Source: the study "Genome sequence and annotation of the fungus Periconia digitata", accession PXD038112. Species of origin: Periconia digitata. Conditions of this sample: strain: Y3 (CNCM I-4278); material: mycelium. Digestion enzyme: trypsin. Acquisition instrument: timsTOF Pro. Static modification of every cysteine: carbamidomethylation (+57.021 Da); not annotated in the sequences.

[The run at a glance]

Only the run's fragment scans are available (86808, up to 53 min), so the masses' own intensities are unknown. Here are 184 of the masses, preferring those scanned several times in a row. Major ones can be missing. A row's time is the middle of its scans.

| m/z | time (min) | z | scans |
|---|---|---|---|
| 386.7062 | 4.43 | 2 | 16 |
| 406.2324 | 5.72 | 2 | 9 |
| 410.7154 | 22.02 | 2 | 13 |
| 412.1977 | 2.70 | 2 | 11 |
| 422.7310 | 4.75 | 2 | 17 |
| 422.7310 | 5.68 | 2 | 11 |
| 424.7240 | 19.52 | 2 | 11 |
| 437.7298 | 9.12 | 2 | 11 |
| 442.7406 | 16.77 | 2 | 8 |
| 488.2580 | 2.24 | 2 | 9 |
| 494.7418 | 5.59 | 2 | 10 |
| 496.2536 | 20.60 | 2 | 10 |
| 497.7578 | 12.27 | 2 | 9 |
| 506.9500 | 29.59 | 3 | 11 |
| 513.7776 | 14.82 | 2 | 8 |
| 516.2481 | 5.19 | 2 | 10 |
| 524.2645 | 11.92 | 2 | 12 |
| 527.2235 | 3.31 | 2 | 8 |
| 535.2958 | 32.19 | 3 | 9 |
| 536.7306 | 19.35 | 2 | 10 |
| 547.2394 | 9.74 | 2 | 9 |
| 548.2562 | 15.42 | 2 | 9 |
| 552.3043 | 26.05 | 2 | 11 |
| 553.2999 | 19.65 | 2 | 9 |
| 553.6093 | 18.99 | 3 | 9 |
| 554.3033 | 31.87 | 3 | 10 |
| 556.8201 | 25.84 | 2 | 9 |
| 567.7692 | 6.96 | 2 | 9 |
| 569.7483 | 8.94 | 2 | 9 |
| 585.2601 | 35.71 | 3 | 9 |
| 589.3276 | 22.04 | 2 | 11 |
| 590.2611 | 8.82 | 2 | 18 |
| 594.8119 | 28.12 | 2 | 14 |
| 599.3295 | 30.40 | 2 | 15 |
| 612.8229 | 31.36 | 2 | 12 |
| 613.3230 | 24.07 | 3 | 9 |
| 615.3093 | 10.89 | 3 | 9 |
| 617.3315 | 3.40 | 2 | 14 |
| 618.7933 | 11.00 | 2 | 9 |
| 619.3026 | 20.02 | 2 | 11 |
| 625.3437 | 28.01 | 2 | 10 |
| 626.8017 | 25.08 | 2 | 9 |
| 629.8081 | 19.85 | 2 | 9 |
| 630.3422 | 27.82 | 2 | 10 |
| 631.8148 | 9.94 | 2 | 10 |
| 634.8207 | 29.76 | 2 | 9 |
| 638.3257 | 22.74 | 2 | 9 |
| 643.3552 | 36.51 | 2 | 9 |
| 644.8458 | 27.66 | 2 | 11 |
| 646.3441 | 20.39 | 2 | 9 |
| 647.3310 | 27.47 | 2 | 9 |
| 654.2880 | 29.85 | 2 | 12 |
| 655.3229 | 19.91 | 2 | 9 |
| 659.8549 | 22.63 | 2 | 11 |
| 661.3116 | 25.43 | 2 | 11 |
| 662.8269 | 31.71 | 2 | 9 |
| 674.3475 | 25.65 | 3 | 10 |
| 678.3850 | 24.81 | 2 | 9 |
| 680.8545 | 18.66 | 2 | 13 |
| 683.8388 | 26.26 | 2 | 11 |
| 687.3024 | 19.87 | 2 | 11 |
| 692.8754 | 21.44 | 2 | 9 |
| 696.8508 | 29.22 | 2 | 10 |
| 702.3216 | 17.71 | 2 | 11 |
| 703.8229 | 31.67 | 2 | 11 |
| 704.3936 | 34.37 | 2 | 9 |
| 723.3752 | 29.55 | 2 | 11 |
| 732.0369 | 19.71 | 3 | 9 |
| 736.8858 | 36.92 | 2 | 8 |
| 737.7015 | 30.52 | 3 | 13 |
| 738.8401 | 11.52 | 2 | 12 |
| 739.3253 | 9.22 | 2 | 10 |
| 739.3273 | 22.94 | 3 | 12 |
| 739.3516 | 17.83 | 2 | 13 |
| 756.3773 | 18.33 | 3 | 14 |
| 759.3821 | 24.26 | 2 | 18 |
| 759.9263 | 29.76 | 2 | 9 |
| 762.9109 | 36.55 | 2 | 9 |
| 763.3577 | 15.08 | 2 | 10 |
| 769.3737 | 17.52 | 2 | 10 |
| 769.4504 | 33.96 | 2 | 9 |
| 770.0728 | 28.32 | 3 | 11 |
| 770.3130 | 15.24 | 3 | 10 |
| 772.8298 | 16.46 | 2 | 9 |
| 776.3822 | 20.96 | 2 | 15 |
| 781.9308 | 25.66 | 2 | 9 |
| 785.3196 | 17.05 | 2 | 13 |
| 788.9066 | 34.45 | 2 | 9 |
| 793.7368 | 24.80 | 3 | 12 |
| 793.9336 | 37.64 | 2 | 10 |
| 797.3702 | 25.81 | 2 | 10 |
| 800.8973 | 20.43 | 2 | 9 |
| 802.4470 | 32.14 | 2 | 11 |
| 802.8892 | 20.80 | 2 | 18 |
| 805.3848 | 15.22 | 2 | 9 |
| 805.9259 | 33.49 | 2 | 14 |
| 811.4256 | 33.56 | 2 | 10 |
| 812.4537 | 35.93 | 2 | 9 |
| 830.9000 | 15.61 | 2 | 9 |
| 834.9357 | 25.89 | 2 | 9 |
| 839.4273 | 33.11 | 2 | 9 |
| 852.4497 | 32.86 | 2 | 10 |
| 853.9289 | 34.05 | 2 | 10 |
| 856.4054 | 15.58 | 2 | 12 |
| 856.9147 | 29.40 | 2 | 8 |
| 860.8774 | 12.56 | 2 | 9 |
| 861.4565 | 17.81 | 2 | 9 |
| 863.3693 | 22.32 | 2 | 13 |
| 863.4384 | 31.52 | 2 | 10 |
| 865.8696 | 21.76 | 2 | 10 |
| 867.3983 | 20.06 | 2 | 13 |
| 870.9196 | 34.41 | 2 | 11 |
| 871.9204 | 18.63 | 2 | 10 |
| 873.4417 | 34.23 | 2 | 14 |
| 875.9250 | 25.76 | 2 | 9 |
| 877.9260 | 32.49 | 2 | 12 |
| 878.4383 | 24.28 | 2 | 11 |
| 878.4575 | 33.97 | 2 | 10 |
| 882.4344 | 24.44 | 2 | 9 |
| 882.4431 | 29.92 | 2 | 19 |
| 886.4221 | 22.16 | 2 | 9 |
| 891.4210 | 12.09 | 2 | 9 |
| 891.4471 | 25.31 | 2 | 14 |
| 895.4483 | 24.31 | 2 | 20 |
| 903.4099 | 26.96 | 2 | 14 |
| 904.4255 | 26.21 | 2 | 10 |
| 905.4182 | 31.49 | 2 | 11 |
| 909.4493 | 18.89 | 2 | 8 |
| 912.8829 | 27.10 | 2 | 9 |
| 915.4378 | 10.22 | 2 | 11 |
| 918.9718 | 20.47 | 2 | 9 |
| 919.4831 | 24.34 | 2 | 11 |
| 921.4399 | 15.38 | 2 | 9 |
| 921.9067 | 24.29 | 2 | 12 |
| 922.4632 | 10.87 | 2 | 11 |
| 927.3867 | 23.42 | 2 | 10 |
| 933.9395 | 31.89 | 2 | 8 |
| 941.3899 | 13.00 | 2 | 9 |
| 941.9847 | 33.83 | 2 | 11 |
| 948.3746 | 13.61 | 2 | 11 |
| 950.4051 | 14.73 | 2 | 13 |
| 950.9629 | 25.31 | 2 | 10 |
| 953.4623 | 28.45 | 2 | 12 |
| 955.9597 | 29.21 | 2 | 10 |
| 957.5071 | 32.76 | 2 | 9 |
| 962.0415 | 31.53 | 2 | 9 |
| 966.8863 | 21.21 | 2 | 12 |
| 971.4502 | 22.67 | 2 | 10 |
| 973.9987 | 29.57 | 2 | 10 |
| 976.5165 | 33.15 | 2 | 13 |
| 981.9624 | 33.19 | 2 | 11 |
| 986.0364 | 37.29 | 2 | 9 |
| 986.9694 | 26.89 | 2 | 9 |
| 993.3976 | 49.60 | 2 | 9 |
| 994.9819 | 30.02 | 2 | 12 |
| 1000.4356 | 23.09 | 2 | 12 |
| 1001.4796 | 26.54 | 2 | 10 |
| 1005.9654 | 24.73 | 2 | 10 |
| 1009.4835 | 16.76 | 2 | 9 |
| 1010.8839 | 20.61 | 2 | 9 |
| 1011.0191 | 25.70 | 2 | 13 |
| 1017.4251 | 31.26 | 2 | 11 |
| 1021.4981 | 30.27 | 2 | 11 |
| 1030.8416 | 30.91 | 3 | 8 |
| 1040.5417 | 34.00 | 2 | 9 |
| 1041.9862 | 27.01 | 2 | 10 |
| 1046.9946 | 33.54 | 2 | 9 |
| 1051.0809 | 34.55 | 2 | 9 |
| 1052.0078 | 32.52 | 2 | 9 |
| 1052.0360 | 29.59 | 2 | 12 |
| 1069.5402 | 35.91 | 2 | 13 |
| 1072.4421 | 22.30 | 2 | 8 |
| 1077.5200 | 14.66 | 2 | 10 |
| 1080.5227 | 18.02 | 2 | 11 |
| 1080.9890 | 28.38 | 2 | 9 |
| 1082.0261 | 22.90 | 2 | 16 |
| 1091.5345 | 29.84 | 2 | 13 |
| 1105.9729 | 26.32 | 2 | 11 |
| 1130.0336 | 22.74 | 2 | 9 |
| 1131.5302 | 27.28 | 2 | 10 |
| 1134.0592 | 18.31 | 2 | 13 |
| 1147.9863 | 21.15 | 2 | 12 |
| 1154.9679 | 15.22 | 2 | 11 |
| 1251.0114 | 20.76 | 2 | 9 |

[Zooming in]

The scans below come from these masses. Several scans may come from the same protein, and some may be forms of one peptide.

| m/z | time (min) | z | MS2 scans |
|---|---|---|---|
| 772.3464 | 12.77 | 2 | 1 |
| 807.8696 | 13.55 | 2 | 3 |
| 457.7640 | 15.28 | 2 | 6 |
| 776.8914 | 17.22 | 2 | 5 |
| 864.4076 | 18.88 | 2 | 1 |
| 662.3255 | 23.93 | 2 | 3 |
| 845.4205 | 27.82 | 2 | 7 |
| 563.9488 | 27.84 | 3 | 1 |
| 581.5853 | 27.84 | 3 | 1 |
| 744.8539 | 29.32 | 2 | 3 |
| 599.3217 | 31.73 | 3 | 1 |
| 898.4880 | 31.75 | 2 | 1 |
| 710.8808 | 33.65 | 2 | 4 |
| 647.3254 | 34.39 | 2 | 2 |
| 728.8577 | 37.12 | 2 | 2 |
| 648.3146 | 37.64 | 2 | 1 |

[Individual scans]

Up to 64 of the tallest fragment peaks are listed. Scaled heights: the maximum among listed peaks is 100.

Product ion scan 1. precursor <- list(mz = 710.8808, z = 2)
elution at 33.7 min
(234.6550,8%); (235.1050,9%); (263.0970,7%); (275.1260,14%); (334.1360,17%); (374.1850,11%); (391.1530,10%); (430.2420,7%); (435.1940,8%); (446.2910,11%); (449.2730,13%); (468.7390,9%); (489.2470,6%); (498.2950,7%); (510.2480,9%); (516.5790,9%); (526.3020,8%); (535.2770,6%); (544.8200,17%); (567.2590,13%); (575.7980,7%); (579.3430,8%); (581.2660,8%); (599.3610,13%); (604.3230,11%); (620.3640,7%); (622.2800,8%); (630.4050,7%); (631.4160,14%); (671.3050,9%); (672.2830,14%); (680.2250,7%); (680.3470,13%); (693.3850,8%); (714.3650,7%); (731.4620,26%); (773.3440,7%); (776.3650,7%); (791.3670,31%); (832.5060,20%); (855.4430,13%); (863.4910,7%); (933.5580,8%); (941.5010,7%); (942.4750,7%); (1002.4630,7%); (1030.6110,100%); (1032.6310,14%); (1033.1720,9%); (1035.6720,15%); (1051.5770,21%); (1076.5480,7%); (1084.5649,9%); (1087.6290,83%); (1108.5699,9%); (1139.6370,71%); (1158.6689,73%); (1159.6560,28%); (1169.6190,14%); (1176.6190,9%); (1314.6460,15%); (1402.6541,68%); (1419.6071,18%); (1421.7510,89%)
Annotated peaks:
m/z 1030.6110: y10
m/z 1087.6290: y11
m/z 1158.6689: y12
m/z 731.4620: y7
m/z 832.5060: y8
m/z 334.1360: b3
m/z 1169.6190: b12-H2O
m/z 446.2910: y4
m/z 391.1530: b4
m/z 235.1050: a2
m/z 933.5580: y9
m/z 263.0970: b2
m/z 773.3440: b8-H2O
m/z 630.4050: y6
Likeliest peptide: DFAGPTTTLALVSK 0.99
From: Cytochrome b-c1 complex subunit 2, mitochondrial (PDIGIT_LOCUS4020, A0A9W4U9T1)

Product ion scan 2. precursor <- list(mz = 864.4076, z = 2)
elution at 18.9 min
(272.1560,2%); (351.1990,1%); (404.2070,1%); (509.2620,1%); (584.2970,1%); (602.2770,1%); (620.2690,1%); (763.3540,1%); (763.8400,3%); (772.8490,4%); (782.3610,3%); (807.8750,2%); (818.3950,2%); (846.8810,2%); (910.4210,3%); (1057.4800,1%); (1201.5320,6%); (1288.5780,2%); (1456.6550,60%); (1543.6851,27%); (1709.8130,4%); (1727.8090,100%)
Annotated peaks:
m/z 1727.8090: precursor
m/z 1456.6550: y14
m/z 1543.6851: y15
m/z 1201.5320: y11
m/z 763.8400: y15-NH3^2+
m/z 910.4210: y8
m/z 782.3610: y7
m/z 807.8750: y16^2+
m/z 1288.5780: y12
m/z 272.1560: b3
m/z 818.3950: b9
m/z 1057.4800: y9
m/z 584.2970: b7
m/z 351.1990: b4-H2O
m/z 602.2770: y6-NH3
m/z 404.2070: y4
m/z 509.2620: b6-H2O
m/z 763.3540: y15-H2O^2+
Likeliest peptide: LASPASGSFQYQSGEAK 0.99
From: Cytochrome b-c1 complex subunit 2, mitochondrial (PDIGIT_LOCUS4020, A0A9W4U9T1)

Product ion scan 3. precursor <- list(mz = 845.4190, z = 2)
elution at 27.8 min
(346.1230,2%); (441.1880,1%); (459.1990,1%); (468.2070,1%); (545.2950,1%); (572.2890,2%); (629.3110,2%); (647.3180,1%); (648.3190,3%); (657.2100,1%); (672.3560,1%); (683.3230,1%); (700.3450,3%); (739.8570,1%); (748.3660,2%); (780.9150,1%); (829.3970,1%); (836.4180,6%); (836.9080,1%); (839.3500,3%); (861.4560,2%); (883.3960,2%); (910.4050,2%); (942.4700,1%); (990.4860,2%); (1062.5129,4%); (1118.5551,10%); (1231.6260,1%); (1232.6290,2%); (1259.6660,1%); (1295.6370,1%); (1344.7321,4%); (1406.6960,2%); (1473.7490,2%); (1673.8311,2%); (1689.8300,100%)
Annotated peaks:
m/z 1689.8300: precursor
m/z 1118.5551: y10
m/z 836.4180: precursor-H2O^2+
m/z 1344.7321: y12
m/z 700.3450: b7
m/z 572.2890: b5
m/z 346.1230: b3
m/z 748.3660: y6
m/z 629.3110: b6
m/z 990.4860: y8
m/z 1232.6290: y11 13C
m/z 1473.7490: y13
m/z 861.4560: y7
m/z 836.9080: precursor-NH3^2+
m/z 1231.6260: y11
m/z 459.1990: b4
m/z 441.1880: b4-H2O
m/z 647.3180: y5
m/z 780.9150: y14^2+
m/z 829.3970: b8
m/z 942.4700: b9
m/z 672.3560: a7
Likeliest peptide: ESELLGAELTAYHTR 0.99
From: Cytochrome b-c1 complex subunit 2, mitochondrial (PDIGIT_LOCUS4020, A0A9W4U9T1)

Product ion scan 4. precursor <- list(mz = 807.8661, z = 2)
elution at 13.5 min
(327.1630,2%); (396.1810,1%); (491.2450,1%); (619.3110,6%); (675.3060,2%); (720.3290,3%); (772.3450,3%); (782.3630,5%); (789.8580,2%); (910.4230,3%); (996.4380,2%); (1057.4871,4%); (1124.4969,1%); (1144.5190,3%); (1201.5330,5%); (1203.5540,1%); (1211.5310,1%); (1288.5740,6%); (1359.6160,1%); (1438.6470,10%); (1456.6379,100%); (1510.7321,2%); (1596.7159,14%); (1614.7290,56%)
Relative to scan 2, this peptide measures about 113.08 Da lighter. The peaks in common include that scan's y7, y8, y9, y11 and y12.
Annotated peaks:
m/z 1614.7290: precursor
m/z 1438.6470: y14-H2O
m/z 1288.5740: y12
m/z 619.3110: y6
m/z 1201.5330: y11
m/z 782.3630: y7
m/z 1057.4871: y9
m/z 772.3450: y15^2+
m/z 910.4230: y8
m/z 1144.5190: y10
m/z 720.3290: y14-NH3^2+
m/z 327.1630: b4
m/z 996.4380: b10
m/z 1211.5310: b12
m/z 1124.4969: b11
m/z 491.2450: y5
m/z 1359.6160: y13
m/z 396.1810: b5-H2O
Likeliest peptide: ASPASGSFQYQSGEAK 0.99
From: Cytochrome b-c1 complex subunit 2, mitochondrial (PDIGIT_LOCUS4020, A0A9W4U9T1)

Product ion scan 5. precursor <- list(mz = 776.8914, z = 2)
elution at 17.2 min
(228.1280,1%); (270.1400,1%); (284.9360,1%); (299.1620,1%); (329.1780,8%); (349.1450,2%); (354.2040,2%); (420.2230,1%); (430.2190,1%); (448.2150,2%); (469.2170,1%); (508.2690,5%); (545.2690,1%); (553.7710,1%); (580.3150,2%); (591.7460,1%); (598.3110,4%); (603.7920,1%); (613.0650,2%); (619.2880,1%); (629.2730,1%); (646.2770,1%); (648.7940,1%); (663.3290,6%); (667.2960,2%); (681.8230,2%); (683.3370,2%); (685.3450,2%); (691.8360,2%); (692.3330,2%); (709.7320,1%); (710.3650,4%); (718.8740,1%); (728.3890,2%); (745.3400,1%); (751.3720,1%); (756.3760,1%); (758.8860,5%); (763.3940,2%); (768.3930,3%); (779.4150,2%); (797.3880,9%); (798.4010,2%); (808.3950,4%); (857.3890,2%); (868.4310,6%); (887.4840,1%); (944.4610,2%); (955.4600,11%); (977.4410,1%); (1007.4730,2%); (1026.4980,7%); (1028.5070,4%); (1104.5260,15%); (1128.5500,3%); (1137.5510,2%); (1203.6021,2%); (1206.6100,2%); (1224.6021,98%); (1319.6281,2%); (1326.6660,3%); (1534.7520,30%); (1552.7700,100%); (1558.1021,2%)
Annotated peaks:
m/z 1552.7700: precursor
m/z 1224.6021: y12
m/z 955.4600: y9
m/z 797.3880: y7
m/z 329.1780: b4
m/z 1026.4980: y10
m/z 663.3290: y13^2+
m/z 868.4310: y8
m/z 508.2690: y4
m/z 598.3110: b7
m/z 710.3650: y6
m/z 944.4610: b11
m/z 728.3890: a9
m/z 692.3330: y14^2+ 13C
m/z 685.3450: b8
m/z 691.8360: y14^2+
m/z 756.3760: b9
m/z 603.7920: y12-H2O^2+
m/z 228.1280: b3
m/z 270.1400: int(PTA)
Likeliest peptide: GLGTPTASASTTPYTK 0.99
From: Cytochrome b-c1 complex subunit 2, mitochondrial (PDIGIT_LOCUS4020, A0A9W4U9T1)

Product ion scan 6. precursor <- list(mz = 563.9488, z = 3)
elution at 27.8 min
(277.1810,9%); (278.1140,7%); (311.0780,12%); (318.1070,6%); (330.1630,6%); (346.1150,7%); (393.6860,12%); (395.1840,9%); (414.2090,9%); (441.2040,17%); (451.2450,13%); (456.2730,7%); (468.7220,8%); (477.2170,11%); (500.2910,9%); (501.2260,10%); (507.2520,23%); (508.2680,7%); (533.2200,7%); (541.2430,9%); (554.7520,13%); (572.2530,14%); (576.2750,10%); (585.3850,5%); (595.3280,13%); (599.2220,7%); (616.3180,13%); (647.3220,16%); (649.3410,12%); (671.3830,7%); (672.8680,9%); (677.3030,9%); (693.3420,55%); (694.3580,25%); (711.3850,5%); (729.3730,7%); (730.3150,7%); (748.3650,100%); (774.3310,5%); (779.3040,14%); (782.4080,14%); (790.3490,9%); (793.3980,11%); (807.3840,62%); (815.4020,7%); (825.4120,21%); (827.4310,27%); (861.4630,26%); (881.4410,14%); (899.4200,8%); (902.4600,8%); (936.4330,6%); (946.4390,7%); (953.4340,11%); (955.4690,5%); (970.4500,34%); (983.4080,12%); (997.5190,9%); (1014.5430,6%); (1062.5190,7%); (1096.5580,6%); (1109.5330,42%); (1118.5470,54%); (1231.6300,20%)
The same neutral mass as scan 3, in a different charge state and at about the same time. Recurring here: that scan's y5, y6, y10 and y11.
Annotated peaks:
m/z 748.3650: y6
m/z 1118.5470: y10
m/z 1231.6300: y11
m/z 647.3220: y5
m/z 616.3180: y11^2+
m/z 330.1630: int(SEL)
Likeliest peptide: ESELLGAELTAYHTR 0.90
From: Cytochrome b-c1 complex subunit 2, mitochondrial (PDIGIT_LOCUS4020, A0A9W4U9T1)

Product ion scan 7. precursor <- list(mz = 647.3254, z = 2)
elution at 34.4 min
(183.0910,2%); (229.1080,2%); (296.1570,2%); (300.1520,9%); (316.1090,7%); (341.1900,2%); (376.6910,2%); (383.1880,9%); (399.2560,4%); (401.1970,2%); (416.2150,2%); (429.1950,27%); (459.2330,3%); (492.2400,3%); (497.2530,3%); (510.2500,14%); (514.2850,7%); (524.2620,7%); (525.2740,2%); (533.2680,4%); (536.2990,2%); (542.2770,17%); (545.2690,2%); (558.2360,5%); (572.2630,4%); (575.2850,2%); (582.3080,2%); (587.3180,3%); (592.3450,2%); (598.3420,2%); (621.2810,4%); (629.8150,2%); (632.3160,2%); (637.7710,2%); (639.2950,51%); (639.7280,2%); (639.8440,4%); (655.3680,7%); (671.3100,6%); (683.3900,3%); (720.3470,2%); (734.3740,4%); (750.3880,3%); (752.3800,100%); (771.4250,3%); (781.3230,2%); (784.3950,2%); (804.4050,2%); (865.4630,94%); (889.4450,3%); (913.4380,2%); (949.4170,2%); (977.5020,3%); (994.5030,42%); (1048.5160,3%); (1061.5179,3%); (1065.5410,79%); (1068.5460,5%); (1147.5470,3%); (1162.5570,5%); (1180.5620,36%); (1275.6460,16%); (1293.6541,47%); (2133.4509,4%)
Annotated peaks:
m/z 752.3800: y6
m/z 865.4630: y7
m/z 1065.5410: y9
m/z 639.2950: y5
m/z 1293.6541: precursor
m/z 994.5030: y8
m/z 1180.5620: y10
m/z 429.1950: b4
m/z 542.2770: b5
m/z 510.2500: y4
m/z 300.1520: b3
m/z 514.2850: a5
m/z 655.3680: b6
m/z 316.1090: int(DAE)
m/z 524.2620: b5-H2O
m/z 1162.5570: y10-H2O
m/z 734.3740: y6-H2O
m/z 621.2810: y5-H2O
m/z 533.2680: y9^2+
m/z 1147.5470: b10
m/z 492.2400: y4-H2O
m/z 1048.5160: y9-NH3
m/z 784.3950: b7
m/z 376.6910: y6^2+
m/z 401.1970: a4
m/z 913.4380: b8
Likeliest peptide: LDAELIEEFSK 0.99
From: Cytochrome b-c1 complex subunit 2, mitochondrial (PDIGIT_LOCUS4020, A0A9W4U9T1)

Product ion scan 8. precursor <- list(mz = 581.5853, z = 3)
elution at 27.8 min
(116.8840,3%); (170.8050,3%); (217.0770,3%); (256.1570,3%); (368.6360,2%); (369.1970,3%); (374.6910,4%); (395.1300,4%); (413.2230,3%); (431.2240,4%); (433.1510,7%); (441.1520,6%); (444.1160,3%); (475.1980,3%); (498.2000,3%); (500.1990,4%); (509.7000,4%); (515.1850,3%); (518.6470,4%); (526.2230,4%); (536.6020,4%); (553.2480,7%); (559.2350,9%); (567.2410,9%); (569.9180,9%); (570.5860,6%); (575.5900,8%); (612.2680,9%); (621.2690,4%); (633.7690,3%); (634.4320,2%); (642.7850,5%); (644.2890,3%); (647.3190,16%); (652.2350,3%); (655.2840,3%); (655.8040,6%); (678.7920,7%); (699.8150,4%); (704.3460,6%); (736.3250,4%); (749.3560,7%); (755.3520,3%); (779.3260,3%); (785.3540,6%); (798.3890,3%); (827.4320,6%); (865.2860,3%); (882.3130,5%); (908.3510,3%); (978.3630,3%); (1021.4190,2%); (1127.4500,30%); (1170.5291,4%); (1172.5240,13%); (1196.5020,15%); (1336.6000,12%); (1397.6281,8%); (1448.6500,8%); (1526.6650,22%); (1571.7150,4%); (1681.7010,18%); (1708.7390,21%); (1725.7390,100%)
Relative to scan 3, this peptide measures about 52.91 Da heavier. Recurring here: scan 3's y5. Shifted by that mass: that scan's b8 to 882.3130, y12 to 1397.6281, y13 to 1526.6650.
Annotated peaks:
m/z 1526.6650: y13
m/z 647.3190: y5
m/z 575.5900: precursor-H2O^3+
m/z 1397.6281: y12
m/z 882.3130: b8
m/z 642.7850: y11^2+
m/z 374.6910: y6^2+
m/z 431.2240: y7^2+
m/z 413.2230: y3
m/z 633.7690: y11-H2O^2+
m/z 217.0770: b2
Likeliest peptide: ESELLGAELTAYHTR plus an iron(III) ion in place of three protons (+52.911 Da), site not determined 0.90
From: Cytochrome b-c1 complex subunit 2, mitochondrial (PDIGIT_LOCUS4020, A0A9W4U9T1)

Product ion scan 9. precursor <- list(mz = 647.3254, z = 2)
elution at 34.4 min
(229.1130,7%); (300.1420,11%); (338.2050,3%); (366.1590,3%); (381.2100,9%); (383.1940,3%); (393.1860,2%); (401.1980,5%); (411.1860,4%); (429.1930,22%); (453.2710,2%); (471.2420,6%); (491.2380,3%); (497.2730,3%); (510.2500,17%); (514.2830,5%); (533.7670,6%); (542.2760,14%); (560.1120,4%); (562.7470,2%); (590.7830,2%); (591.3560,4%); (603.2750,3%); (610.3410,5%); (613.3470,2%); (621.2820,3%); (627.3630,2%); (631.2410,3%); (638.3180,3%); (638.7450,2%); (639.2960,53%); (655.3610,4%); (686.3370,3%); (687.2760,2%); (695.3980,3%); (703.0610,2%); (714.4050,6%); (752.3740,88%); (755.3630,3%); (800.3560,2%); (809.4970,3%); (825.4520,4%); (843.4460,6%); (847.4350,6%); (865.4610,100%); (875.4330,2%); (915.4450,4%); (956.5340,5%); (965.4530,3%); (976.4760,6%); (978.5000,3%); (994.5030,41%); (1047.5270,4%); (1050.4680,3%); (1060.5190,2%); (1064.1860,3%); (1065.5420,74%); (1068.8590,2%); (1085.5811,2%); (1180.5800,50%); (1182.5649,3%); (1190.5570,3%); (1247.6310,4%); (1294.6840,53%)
Same precursor as scan 7 and at about the same time. The peaks in common include that scan's b6, y4, y5, y6, y7, y8, y9 and y10.
Annotated peaks:
m/z 865.4610: y7
m/z 752.3740: y6
m/z 1065.5420: y9
m/z 639.2960: y5
m/z 1180.5800: y10
m/z 994.5030: y8
m/z 429.1930: b4
m/z 510.2500: y4
m/z 542.2760: b5
m/z 381.2100: y3
m/z 229.1130: b2
m/z 847.4350: y7-H2O
m/z 976.4760: y8-H2O
m/z 401.1980: a4
m/z 514.2830: a5
m/z 411.1860: b4-H2O
m/z 1047.5270: y9-H2O
m/z 655.3610: b6
m/z 638.3180: precursor-H2O^2+
m/z 621.2820: y5-H2O
m/z 1060.5190: b9
m/z 627.3630: a6
m/z 590.7830: y10^2+
Likeliest peptide: LDAELIEEFSK 0.99
From: Cytochrome b-c1 complex subunit 2, mitochondrial (PDIGIT_LOCUS4020, A0A9W4U9T1)

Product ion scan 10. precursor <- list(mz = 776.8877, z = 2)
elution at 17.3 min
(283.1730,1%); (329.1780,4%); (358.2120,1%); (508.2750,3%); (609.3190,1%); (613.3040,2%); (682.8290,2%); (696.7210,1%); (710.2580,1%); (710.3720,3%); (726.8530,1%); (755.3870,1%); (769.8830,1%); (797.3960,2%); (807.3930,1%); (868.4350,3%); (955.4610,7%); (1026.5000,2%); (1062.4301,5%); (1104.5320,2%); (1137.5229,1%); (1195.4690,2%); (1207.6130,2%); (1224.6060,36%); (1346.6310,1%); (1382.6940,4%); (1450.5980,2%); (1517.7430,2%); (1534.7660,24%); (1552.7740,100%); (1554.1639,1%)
Same precursor as scan 5 and at about the same time. Shared peaks include scan 5's b4, y4, y6, y7, y8, y9, y10 and y12.
Annotated peaks:
m/z 1552.7740: precursor
m/z 1224.6060: y12
m/z 955.4610: y9
m/z 329.1780: b4
m/z 1382.6940: y14
m/z 710.3720: y6
m/z 508.2750: y4
m/z 868.4350: y8
m/z 682.8290: y14-H2O^2+
m/z 1026.5000: y10
m/z 797.3960: y7
m/z 609.3190: y5
Likeliest peptide: GLGTPTASASTTPYTK 0.99
From: Cytochrome b-c1 complex subunit 2, mitochondrial (PDIGIT_LOCUS4020, A0A9W4U9T1)

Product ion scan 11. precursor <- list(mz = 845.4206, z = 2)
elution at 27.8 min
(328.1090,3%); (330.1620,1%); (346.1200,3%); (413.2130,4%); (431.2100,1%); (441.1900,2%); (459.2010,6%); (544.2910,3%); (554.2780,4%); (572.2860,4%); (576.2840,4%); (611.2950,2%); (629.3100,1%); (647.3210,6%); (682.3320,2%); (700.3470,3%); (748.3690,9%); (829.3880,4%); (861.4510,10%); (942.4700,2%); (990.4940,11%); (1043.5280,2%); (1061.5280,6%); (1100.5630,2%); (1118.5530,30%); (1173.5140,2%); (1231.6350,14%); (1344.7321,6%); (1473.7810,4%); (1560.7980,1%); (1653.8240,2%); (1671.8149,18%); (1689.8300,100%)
Same neutral mass as scan 6, in a different charge state and at about the same time. Recurring here: that scan's y5, y6, y10 and y11.
Annotated peaks:
m/z 1689.8300: precursor
m/z 1118.5530: y10
m/z 1231.6350: y11
m/z 990.4940: y8
m/z 861.4510: y7
m/z 748.3690: y6
m/z 1061.5280: y9
m/z 459.2010: b4
m/z 1344.7321: y12
m/z 647.3210: y5
m/z 572.2860: b5
m/z 554.2780: b5-H2O
m/z 829.3880: b8
m/z 576.2840: y4
m/z 544.2910: a5
m/z 346.1200: b3
m/z 700.3470: b7
m/z 328.1090: b3-H2O
m/z 942.4700: b9
m/z 441.1900: b4-H2O
m/z 682.3320: b7-H2O
m/z 611.2950: b6-H2O
m/z 1043.5280: b10
m/z 1560.7980: y14
m/z 629.3100: b6
m/z 330.1620: int(SEL)
m/z 431.2100: a4
Likeliest peptide: ESELLGAELTAYHTR 0.99
From: Cytochrome b-c1 complex subunit 2, mitochondrial (PDIGIT_LOCUS4020, A0A9W4U9T1)

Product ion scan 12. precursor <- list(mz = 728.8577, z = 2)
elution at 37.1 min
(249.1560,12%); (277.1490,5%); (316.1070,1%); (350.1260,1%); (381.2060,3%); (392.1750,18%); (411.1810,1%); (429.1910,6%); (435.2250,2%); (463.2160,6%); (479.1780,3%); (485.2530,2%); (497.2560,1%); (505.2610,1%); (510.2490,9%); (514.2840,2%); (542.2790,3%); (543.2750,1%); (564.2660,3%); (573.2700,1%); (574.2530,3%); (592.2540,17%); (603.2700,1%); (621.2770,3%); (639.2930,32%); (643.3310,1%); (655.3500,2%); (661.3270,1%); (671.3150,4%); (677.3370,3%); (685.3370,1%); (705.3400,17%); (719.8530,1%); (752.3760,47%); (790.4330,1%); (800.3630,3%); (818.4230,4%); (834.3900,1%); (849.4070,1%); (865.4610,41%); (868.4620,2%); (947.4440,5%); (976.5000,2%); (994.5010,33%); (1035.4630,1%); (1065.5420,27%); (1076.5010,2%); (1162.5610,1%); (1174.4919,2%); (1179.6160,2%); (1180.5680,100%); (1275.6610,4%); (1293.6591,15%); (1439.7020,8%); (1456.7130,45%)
Compared with scan 7, the neutral mass is about 163.06 Da heavier. Recurring here: scan 7's y4, y5, y6, y7, y8, y9 and y10. Shifted by that mass: that scan's b3 to 463.2160 (b4 here), b4 to 592.2540 (b5 here), b5 to 705.3400 (b6 here), b6 to 818.4230 (b7 here), b8 to 1076.5010 (b9 here).
Annotated peaks:
m/z 1180.5680: y10
m/z 752.3760: y6
m/z 1456.7130: precursor
m/z 865.4610: y7
m/z 994.5010: y8
m/z 639.2930: y5
m/z 1065.5420: y9
m/z 392.1750: b3
m/z 592.2540: b5
m/z 705.3400: b6
m/z 1293.6591: y11
m/z 249.1560: a2
m/z 510.2490: y4
m/z 463.2160: b4
m/z 429.1910: int(LDAE)
m/z 277.1490: b2
m/z 818.4230: b7
m/z 1275.6610: y11-H2O
m/z 381.2060: y3
m/z 574.2530: b5-H2O
m/z 564.2660: a5
m/z 621.2770: y5-H2O
m/z 1076.5010: b9
m/z 485.2530: int(ELIE)
m/z 976.5000: y8-H2O
m/z 790.4330: a7
m/z 1162.5610: y10-H2O
m/z 719.8530: precursor-H2O^2+
Likeliest peptide: YLDAELIEEFSK 0.99
From: Cytochrome b-c1 complex subunit 2, mitochondrial (PDIGIT_LOCUS4020, A0A9W4U9T1)

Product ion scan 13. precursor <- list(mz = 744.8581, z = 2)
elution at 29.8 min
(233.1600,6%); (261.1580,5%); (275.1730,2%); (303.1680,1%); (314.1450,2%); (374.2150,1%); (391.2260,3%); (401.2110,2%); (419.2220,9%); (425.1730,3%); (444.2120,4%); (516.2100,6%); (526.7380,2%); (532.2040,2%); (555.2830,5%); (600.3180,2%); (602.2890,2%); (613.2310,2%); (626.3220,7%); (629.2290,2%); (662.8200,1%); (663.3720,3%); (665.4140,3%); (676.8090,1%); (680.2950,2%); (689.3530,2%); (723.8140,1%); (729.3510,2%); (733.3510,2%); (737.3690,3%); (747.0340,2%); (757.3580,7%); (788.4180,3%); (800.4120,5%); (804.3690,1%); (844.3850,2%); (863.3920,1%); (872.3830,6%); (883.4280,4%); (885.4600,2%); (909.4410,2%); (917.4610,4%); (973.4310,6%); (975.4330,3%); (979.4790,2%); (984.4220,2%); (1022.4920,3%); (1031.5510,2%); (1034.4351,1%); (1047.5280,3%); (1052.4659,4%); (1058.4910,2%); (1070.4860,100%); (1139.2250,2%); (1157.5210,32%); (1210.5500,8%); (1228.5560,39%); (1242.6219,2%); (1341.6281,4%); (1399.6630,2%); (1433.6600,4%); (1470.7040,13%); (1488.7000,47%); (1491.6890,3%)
Annotated peaks:
m/z 1070.4860: y10
m/z 1488.7000: precursor
m/z 1228.5560: y12
m/z 1157.5210: y11
m/z 419.2220: b4
m/z 1210.5500: y12-H2O
m/z 757.3580: y7
m/z 626.3220: y6
m/z 973.4310: y9
m/z 872.3830: y8
m/z 233.1600: a2
m/z 516.2100: int(PTDMA)
m/z 555.2830: y5
m/z 261.1580: b2
m/z 1341.6281: y13
m/z 1052.4659: y10-H2O
m/z 425.1730: y4-NH3
m/z 1047.5280: b10
m/z 526.7380: y10-H2O^2+
m/z 401.2110: b4-H2O
m/z 314.1450: y3
m/z 662.8200: y13-NH3^2+
m/z 863.3920: b8
Likeliest peptide: FLASPTDMAIQSAH 0.99
From: Cytochrome b-c1 complex subunit 2, mitochondrial (PDIGIT_LOCUS4020, A0A9W4U9T1)

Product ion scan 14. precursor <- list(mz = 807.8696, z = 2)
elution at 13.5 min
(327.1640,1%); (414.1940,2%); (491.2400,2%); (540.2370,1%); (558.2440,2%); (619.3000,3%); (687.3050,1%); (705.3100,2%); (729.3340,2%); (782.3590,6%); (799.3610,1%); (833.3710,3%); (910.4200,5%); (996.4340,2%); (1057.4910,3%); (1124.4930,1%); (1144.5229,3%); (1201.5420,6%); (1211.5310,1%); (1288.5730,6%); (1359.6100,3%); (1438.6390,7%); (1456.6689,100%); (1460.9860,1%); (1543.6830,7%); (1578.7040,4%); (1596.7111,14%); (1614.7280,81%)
The same precursor as scan 4 and at about the same time. Recurring here: scan 4's y6, y7, y8, y9, y10, y11, y12 and y13.
Annotated peaks:
m/z 1456.6689: y14
m/z 1614.7280: precursor
m/z 1438.6390: y14-H2O
m/z 1543.6830: y15
m/z 1201.5420: y11
m/z 1288.5730: y12
m/z 782.3590: y7
m/z 910.4200: y8
m/z 1057.4910: y9
m/z 1359.6100: y13
m/z 833.3710: b9
m/z 619.3000: y6
m/z 1144.5229: y10
m/z 491.2400: y5
m/z 558.2440: b7
m/z 996.4340: b10
m/z 705.3100: b8
m/z 414.1940: b5
m/z 799.3610: precursor-NH3^2+
m/z 1124.4930: b11
m/z 687.3050: b8-H2O
m/z 540.2370: b7-H2O
m/z 1211.5310: b12
m/z 327.1640: b4
Likeliest peptide: ASPASGSFQYQSGEAK 0.99
From: Cytochrome b-c1 complex subunit 2, mitochondrial (PDIGIT_LOCUS4020, A0A9W4U9T1)

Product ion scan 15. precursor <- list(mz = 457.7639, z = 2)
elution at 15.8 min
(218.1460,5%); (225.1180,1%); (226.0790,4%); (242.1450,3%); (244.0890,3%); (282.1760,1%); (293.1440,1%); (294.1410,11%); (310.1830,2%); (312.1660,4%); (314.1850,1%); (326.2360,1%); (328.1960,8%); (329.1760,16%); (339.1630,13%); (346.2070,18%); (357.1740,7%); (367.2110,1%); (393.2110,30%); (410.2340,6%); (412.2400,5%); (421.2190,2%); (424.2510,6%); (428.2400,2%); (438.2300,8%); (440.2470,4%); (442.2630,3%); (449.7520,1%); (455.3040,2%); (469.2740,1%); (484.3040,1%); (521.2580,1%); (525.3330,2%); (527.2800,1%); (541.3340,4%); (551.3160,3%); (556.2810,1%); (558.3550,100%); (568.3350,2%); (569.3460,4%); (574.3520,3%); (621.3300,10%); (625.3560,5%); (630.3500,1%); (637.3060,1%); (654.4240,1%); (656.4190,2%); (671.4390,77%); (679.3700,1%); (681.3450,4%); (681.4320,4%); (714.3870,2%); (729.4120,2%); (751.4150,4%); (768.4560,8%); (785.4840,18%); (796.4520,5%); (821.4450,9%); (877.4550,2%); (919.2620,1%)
Annotated peaks:
m/z 558.3550: y5
m/z 671.4390: y6
m/z 785.4840: y7
m/z 346.2070: y3
m/z 329.1760: a3
m/z 339.1630: b3-H2O
m/z 438.2300: b4-H2O
m/z 768.4560: y7-NH3
m/z 328.1960: y3-H2O
m/z 357.1740: b3
m/z 218.1460: y2
m/z 541.3340: y5-NH3
m/z 226.0790: b2-H2O
m/z 551.3160: b5-H2O
m/z 244.0890: b2
m/z 442.2630: y4-NH3
m/z 654.4240: y6-NH3
m/z 679.3700: b6-H2O
Likeliest peptide: ENLVLQAK 0.99
From: Cytochrome b-c1 complex subunit 2, mitochondrial (PDIGIT_LOCUS4020, A0A9W4U9T1)

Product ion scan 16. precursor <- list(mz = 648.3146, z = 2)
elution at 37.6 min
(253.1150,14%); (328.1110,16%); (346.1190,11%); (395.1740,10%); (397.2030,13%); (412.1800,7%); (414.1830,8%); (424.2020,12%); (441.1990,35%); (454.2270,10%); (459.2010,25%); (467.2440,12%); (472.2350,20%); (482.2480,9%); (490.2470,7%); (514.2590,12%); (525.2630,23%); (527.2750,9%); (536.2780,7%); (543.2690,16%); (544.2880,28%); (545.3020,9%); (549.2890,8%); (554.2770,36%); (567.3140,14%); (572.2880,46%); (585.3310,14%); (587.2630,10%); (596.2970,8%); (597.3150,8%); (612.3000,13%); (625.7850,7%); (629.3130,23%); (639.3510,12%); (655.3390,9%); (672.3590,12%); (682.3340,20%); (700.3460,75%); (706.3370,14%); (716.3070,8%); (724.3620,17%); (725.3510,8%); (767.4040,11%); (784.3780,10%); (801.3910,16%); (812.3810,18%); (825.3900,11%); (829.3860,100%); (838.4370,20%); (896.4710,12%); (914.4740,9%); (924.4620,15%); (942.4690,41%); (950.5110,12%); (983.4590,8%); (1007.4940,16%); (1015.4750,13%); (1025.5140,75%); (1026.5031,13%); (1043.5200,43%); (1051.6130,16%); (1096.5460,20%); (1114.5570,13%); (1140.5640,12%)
Compared with scan 3, this peptide measures about 394.21 Da lighter. Recurring here: that scan's b3, b4, b5, b6, b7, b8 and b9. Moved by the same mass: that scan's y5 to 253.1150 (y2 here), y7 to 467.2440 (y4 here), y10 to 724.3620 (y7 here), y12 to 950.5110 (y9 here).
Annotated peaks:
m/z 829.3860: b8
m/z 700.3460: b7
m/z 1025.5140: b10-H2O
m/z 572.2880: b5
m/z 1043.5200: b10
m/z 942.4690: b9
m/z 554.2770: b5-H2O
m/z 441.1990: b4-H2O
m/z 459.2010: b4
m/z 629.3130: b6
m/z 1096.5460: b11-H2O
m/z 682.3340: b7-H2O
m/z 724.3620: y7
m/z 328.1110: b3-H2O
m/z 801.3910: a8
m/z 924.4620: b9-H2O
m/z 253.1150: y2
m/z 706.3370: y7-H2O
m/z 1114.5570: b11
m/z 950.5110: y9
m/z 467.2440: y4
m/z 346.1190: b3
m/z 914.4740: a9
m/z 596.2970: y5
Likeliest peptide: ESELLGAELTAY 0.99
From: Cytochrome b-c1 complex subunit 2, mitochondrial (PDIGIT_LOCUS4020, A0A9W4U9T1)

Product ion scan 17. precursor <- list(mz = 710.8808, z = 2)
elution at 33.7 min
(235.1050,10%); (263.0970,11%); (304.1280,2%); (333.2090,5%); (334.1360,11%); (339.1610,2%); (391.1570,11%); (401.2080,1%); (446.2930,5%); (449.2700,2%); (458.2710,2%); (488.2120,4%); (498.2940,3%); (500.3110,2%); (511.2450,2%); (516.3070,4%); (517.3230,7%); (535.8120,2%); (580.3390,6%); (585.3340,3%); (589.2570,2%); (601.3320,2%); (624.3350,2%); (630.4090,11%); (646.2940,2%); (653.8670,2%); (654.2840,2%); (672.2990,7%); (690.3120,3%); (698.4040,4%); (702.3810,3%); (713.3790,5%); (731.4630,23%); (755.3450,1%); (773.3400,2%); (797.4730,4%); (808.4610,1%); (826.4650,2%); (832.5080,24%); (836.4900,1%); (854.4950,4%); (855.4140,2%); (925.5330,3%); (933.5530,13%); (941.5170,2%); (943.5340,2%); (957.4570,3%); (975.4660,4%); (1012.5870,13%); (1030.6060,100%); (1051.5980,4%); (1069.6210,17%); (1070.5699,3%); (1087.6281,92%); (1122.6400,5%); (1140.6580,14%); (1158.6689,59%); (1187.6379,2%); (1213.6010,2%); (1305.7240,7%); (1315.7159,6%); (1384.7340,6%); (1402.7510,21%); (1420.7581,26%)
Same precursor as scan 1 and at about the same time. The peaks in common include scan 1's y4, y6, y7, y8, y9, y10, y11 and y12.
Annotated peaks:
m/z 1030.6060: y10
m/z 1087.6281: y11
m/z 1158.6689: y12
m/z 1420.7581: precursor
m/z 832.5080: y8
m/z 731.4630: y7
m/z 1069.6210: y11-H2O
m/z 1140.6580: y12-H2O
m/z 933.5530: y9
m/z 1012.5870: y10-H2O
m/z 630.4090: y6
m/z 391.1570: b4
m/z 263.0970: b2
m/z 334.1360: b3
m/z 235.1050: a2
m/z 672.2990: b7-H2O
m/z 517.3230: y5
m/z 1305.7240: y13
m/z 446.2930: y4
m/z 333.2090: y3
m/z 975.4660: b10
m/z 488.2120: b5
m/z 702.3810: precursor-NH3^2+
m/z 690.3120: b7
m/z 957.4570: b10-H2O
m/z 1187.6379: b12
m/z 773.3400: b8-H2O
m/z 589.2570: b6
m/z 535.8120: y11-NH3^2+
m/z 500.3110: y5-NH3
m/z 458.2710: y9-H2O^2+
Likeliest peptide: DFAGPTTTLALVSK 0.99
From: Cytochrome b-c1 complex subunit 2, mitochondrial (PDIGIT_LOCUS4020, A0A9W4U9T1)

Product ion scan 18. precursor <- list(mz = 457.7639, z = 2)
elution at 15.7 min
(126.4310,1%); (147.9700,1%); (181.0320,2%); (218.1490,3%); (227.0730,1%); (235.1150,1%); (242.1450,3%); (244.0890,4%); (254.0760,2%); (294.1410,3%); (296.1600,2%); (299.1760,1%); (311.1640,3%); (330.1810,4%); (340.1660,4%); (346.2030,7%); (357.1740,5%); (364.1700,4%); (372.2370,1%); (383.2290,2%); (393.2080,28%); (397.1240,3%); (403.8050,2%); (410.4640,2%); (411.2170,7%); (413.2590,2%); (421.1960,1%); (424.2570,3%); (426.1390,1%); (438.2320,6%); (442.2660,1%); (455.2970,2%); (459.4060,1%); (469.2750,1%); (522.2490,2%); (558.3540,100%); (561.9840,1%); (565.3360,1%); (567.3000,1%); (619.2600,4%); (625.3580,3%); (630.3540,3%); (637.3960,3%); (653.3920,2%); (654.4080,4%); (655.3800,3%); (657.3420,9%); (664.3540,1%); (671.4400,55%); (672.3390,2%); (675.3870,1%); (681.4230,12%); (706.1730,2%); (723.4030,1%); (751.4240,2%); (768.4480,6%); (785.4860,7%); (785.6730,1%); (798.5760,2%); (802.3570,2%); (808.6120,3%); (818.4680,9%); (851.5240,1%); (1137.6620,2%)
Same precursor as scan 15 and at about the same time. Shared peaks include that scan's b2, b3, y2, y3, y5, y6 and y7.
Annotated peaks:
m/z 558.3540: y5
m/z 671.4400: y6
m/z 785.4860: y7
m/z 346.2030: y3
m/z 768.4480: y7-NH3
m/z 438.2320: b4-H2O
m/z 357.1740: b3
m/z 654.4080: y6-NH3
m/z 244.0890: b2
m/z 218.1490: y2
m/z 442.2660: y4-NH3
Likeliest peptide: ENLVLQAK 0.99
From: Cytochrome b-c1 complex subunit 2, mitochondrial (PDIGIT_LOCUS4020, A0A9W4U9T1)

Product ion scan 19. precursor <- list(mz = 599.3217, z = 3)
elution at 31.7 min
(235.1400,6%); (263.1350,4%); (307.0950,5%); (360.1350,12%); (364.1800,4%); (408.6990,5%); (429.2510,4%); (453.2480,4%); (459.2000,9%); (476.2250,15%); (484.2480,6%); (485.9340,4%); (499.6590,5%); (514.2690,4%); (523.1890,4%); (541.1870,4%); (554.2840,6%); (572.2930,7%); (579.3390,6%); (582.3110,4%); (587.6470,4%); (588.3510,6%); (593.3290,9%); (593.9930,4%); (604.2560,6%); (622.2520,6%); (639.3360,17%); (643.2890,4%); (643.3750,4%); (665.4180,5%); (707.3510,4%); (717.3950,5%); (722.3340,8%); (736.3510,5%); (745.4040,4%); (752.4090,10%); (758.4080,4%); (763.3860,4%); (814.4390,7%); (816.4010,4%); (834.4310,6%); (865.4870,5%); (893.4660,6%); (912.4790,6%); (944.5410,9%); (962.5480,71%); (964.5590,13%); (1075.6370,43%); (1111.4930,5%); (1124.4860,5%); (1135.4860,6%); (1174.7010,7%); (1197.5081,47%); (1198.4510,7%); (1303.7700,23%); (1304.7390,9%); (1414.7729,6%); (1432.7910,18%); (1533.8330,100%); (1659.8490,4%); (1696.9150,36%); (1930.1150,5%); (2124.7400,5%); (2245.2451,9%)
Annotated peaks:
m/z 1533.8330: y13
m/z 962.5480: y8
m/z 1075.6370: y9
m/z 1696.9150: y14
m/z 1303.7700: y11
m/z 1432.7910: y12
m/z 639.3360: y5
m/z 360.1350: int(TEE)
m/z 752.4090: y6
m/z 593.3290: precursor-H2O^3+
m/z 1174.7010: y10
m/z 604.2560: b5-H2O
m/z 579.3390: y10-NH3^2+
m/z 235.1400: a2
m/z 834.4310: b7
m/z 1414.7729: y12-H2O
m/z 865.4870: y7
m/z 816.4010: b7-H2O
m/z 364.1800: b3
m/z 758.4080: y13-H2O^2+
m/z 263.1350: b2
m/z 643.3750: y11-H2O^2+
Likeliest peptide: VYTEEVLPLIHFAHK 0.99
From: Cytochrome b-c1 complex subunit 2, mitochondrial (PDIGIT_LOCUS4020, A0A9W4U9T1)

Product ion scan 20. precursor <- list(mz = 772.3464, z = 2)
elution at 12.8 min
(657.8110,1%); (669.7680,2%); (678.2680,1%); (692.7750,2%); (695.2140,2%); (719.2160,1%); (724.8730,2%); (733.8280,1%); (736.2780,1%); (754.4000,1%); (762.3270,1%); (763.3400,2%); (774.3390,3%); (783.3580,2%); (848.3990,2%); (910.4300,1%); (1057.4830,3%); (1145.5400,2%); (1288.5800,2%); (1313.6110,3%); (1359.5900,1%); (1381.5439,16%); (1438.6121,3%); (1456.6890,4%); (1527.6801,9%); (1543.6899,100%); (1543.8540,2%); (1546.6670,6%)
Against scan 4, this peptide measures about 71.04 Da lighter. The peaks in common include scan 4's y8, y9 and y12.
Annotated peaks:
m/z 1456.6890: y14
m/z 1057.4830: y9
m/z 1288.5800: y12
m/z 763.3400: precursor-H2O^2+
m/z 762.3270: b8
m/z 910.4300: y8
Likeliest peptide: SPASGSFQYQSGEAK 0.85
From: Cytochrome b-c1 complex subunit 2, mitochondrial (PDIGIT_LOCUS4020, A0A9W4U9T1)

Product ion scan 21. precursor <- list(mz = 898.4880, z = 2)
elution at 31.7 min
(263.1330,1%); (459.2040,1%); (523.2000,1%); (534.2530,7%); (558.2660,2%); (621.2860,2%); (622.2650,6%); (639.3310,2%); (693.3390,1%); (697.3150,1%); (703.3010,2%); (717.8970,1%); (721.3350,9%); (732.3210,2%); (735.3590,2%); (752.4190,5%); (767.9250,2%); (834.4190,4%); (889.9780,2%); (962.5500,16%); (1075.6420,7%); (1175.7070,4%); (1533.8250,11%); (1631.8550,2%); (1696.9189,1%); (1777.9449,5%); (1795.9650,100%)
Same neutral mass as scan 19, at another charge and at about the same time. The peaks in common include scan 19's b2, b7, y5, y6, y8, y9, y13 and y14.
Annotated peaks:
m/z 1795.9650: precursor
m/z 962.5500: y8
m/z 1533.8250: y13
m/z 721.3350: b6
m/z 1075.6420: y9
m/z 622.2650: b5
m/z 752.4190: y6
m/z 834.4190: b7
m/z 889.9780: precursor-NH3^2+
m/z 1631.8550: b14-H2O
m/z 639.3310: y5
m/z 263.1330: b2
m/z 1696.9189: y14
m/z 459.2040: int(TEEV)
m/z 693.3390: a6
m/z 523.2000: int(YTEE)
Likeliest peptide: VYTEEVLPLIHFAHK 0.99
From: Cytochrome b-c1 complex subunit 2, mitochondrial (PDIGIT_LOCUS4020, A0A9W4U9T1)

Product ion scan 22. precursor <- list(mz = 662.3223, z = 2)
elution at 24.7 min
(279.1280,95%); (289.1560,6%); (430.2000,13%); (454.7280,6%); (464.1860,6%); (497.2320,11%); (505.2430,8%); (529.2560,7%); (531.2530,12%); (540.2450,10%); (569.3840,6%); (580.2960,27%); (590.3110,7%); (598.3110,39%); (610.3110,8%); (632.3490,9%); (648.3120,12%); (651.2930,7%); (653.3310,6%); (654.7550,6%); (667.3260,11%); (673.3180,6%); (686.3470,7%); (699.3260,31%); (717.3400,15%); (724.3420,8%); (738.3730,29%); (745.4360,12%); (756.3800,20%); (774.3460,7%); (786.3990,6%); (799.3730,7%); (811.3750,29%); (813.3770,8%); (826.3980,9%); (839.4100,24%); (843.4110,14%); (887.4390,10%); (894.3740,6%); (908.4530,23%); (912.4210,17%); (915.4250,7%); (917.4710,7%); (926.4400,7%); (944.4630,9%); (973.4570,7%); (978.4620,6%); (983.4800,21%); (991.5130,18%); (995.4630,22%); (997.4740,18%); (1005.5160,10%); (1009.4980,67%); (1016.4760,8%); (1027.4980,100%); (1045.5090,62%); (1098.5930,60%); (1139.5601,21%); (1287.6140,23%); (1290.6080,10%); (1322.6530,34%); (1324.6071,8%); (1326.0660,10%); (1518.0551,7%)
Compared with scan 5, this peptide measures about 229.14 Da lighter. Shared peaks include scan 5's b7, b9 and b11. Moved by the same mass: that scan's y4 to 279.1280 (y2 here), y12 to 995.4630 (y10 here).
Annotated peaks:
m/z 1027.4980: b12-H2O
m/z 279.1280: y2
m/z 1045.5090: b12
m/z 598.3110: b7
m/z 738.3730: b9-H2O
m/z 580.2960: b7-H2O
m/z 995.4630: y10
m/z 756.3800: b9
m/z 843.4110: b10
m/z 667.3260: b8-H2O
m/z 944.4630: b11
m/z 926.4400: b11-H2O
Likeliest peptide: GLGTPTASASTTPY 0.90
From: Cytochrome b-c1 complex subunit 2, mitochondrial (PDIGIT_LOCUS4020, A0A9W4U9T1)

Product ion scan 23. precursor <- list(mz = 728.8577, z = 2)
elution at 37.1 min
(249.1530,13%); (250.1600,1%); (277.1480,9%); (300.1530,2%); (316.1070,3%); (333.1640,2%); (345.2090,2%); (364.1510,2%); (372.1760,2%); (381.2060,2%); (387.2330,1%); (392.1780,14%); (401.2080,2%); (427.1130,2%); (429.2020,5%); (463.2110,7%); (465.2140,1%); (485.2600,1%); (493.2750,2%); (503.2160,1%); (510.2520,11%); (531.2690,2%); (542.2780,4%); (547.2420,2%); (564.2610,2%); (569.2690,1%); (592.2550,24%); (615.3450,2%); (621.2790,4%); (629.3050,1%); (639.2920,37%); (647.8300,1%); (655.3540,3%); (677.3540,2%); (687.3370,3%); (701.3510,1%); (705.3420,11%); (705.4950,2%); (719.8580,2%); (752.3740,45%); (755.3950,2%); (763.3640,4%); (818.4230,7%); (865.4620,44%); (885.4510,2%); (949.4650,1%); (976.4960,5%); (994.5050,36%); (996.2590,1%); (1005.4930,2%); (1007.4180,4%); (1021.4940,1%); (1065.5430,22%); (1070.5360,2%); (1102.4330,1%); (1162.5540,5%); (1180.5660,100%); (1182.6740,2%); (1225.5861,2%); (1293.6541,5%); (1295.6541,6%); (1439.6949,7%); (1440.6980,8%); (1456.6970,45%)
The same precursor as scan 12 and at about the same time. The peaks in common include scan 12's y4, y5, y6, y7, y8, y9, y10 and y11.
Annotated peaks:
m/z 1180.5660: y10
m/z 752.3740: y6
m/z 865.4620: y7
m/z 639.2920: y5
m/z 994.5050: y8
m/z 592.2550: b5
m/z 1065.5430: y9
m/z 392.1780: b3
m/z 249.1530: a2
m/z 705.3420: b6
m/z 510.2520: y4
m/z 277.1480: b2
m/z 463.2110: b4
m/z 818.4230: b7
m/z 976.4960: y8-H2O
m/z 1293.6541: y11
m/z 1162.5540: y10-H2O
m/z 621.2790: y5-H2O
m/z 687.3370: b6-H2O
m/z 719.8580: precursor-H2O^2+
m/z 564.2610: a5
m/z 300.1530: int(LDA)
m/z 381.2060: y3
m/z 372.1760: int(IEE)
m/z 485.2600: int(ELIE)
Likeliest peptide: YLDAELIEEFSK 0.99
From: Cytochrome b-c1 complex subunit 2, mitochondrial (PDIGIT_LOCUS4020, A0A9W4U9T1)

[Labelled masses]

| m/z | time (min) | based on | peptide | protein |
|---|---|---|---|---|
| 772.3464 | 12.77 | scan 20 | SPASGSFQYQSGEAK | Cytochrome b-c1 complex subunit 2, mitochondrial (A0A9W4U9T1) |
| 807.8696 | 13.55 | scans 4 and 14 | ASPASGSFQYQSGEAK | Cytochrome b-c1 complex subunit 2, mitochondrial (A0A9W4U9T1) |
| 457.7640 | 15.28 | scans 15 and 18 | ENLVLQAK | Cytochrome b-c1 complex subunit 2, mitochondrial (A0A9W4U9T1) |
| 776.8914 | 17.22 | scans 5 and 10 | GLGTPTASASTTPYTK | Cytochrome b-c1 complex subunit 2, mitochondrial (A0A9W4U9T1) |
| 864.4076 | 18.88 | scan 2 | LASPASGSFQYQSGEAK | Cytochrome b-c1 complex subunit 2, mitochondrial (A0A9W4U9T1) |
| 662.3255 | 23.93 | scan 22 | GLGTPTASASTTPY | Cytochrome b-c1 complex subunit 2, mitochondrial (A0A9W4U9T1) |
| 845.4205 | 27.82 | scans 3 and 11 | ESELLGAELTAYHTR | Cytochrome b-c1 complex subunit 2, mitochondrial (A0A9W4U9T1) |
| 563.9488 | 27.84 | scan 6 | ESELLGAELTAYHTR | Cytochrome b-c1 complex subunit 2, mitochondrial (A0A9W4U9T1) |
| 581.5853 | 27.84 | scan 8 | ESELLGAELTAYHTR plus an iron(III) ion in place of three protons (+52.911 Da), site not determined | Cytochrome b-c1 complex subunit 2, mitochondrial (A0A9W4U9T1) |
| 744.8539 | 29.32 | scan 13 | FLASPTDMAIQSAH | Cytochrome b-c1 complex subunit 2, mitochondrial (A0A9W4U9T1) |
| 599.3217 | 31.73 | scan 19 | VYTEEVLPLIHFAHK | Cytochrome b-c1 complex subunit 2, mitochondrial (A0A9W4U9T1) |
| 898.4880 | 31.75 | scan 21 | VYTEEVLPLIHFAHK | Cytochrome b-c1 complex subunit 2, mitochondrial (A0A9W4U9T1) |
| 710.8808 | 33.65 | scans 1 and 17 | DFAGPTTTLALVSK | Cytochrome b-c1 complex subunit 2, mitochondrial (A0A9W4U9T1) |
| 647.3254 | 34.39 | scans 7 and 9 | LDAELIEEFSK | Cytochrome b-c1 complex subunit 2, mitochondrial (A0A9W4U9T1) |
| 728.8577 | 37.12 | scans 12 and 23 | YLDAELIEEFSK | Cytochrome b-c1 complex subunit 2, mitochondrial (A0A9W4U9T1) |
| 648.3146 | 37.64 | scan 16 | ESELLGAELTAY | Cytochrome b-c1 complex subunit 2, mitochondrial (A0A9W4U9T1) |

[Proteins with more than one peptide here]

- Scans 1, 2, 3, 4, 5, 6, 7, 8, 9, 10, 11, 12, 13, 14, 15, 16, 17, 18, 19, 20, 21, 22 and 23: 13 peptides of Cytochrome b-c1 complex subunit 2, mitochondrial (PDIGIT_LOCUS4020, A0A9W4U9T1). These scans cover residues 28-44, 52-65, 99-121, 147-161, 163-176 and 183-210 of its 459 residues.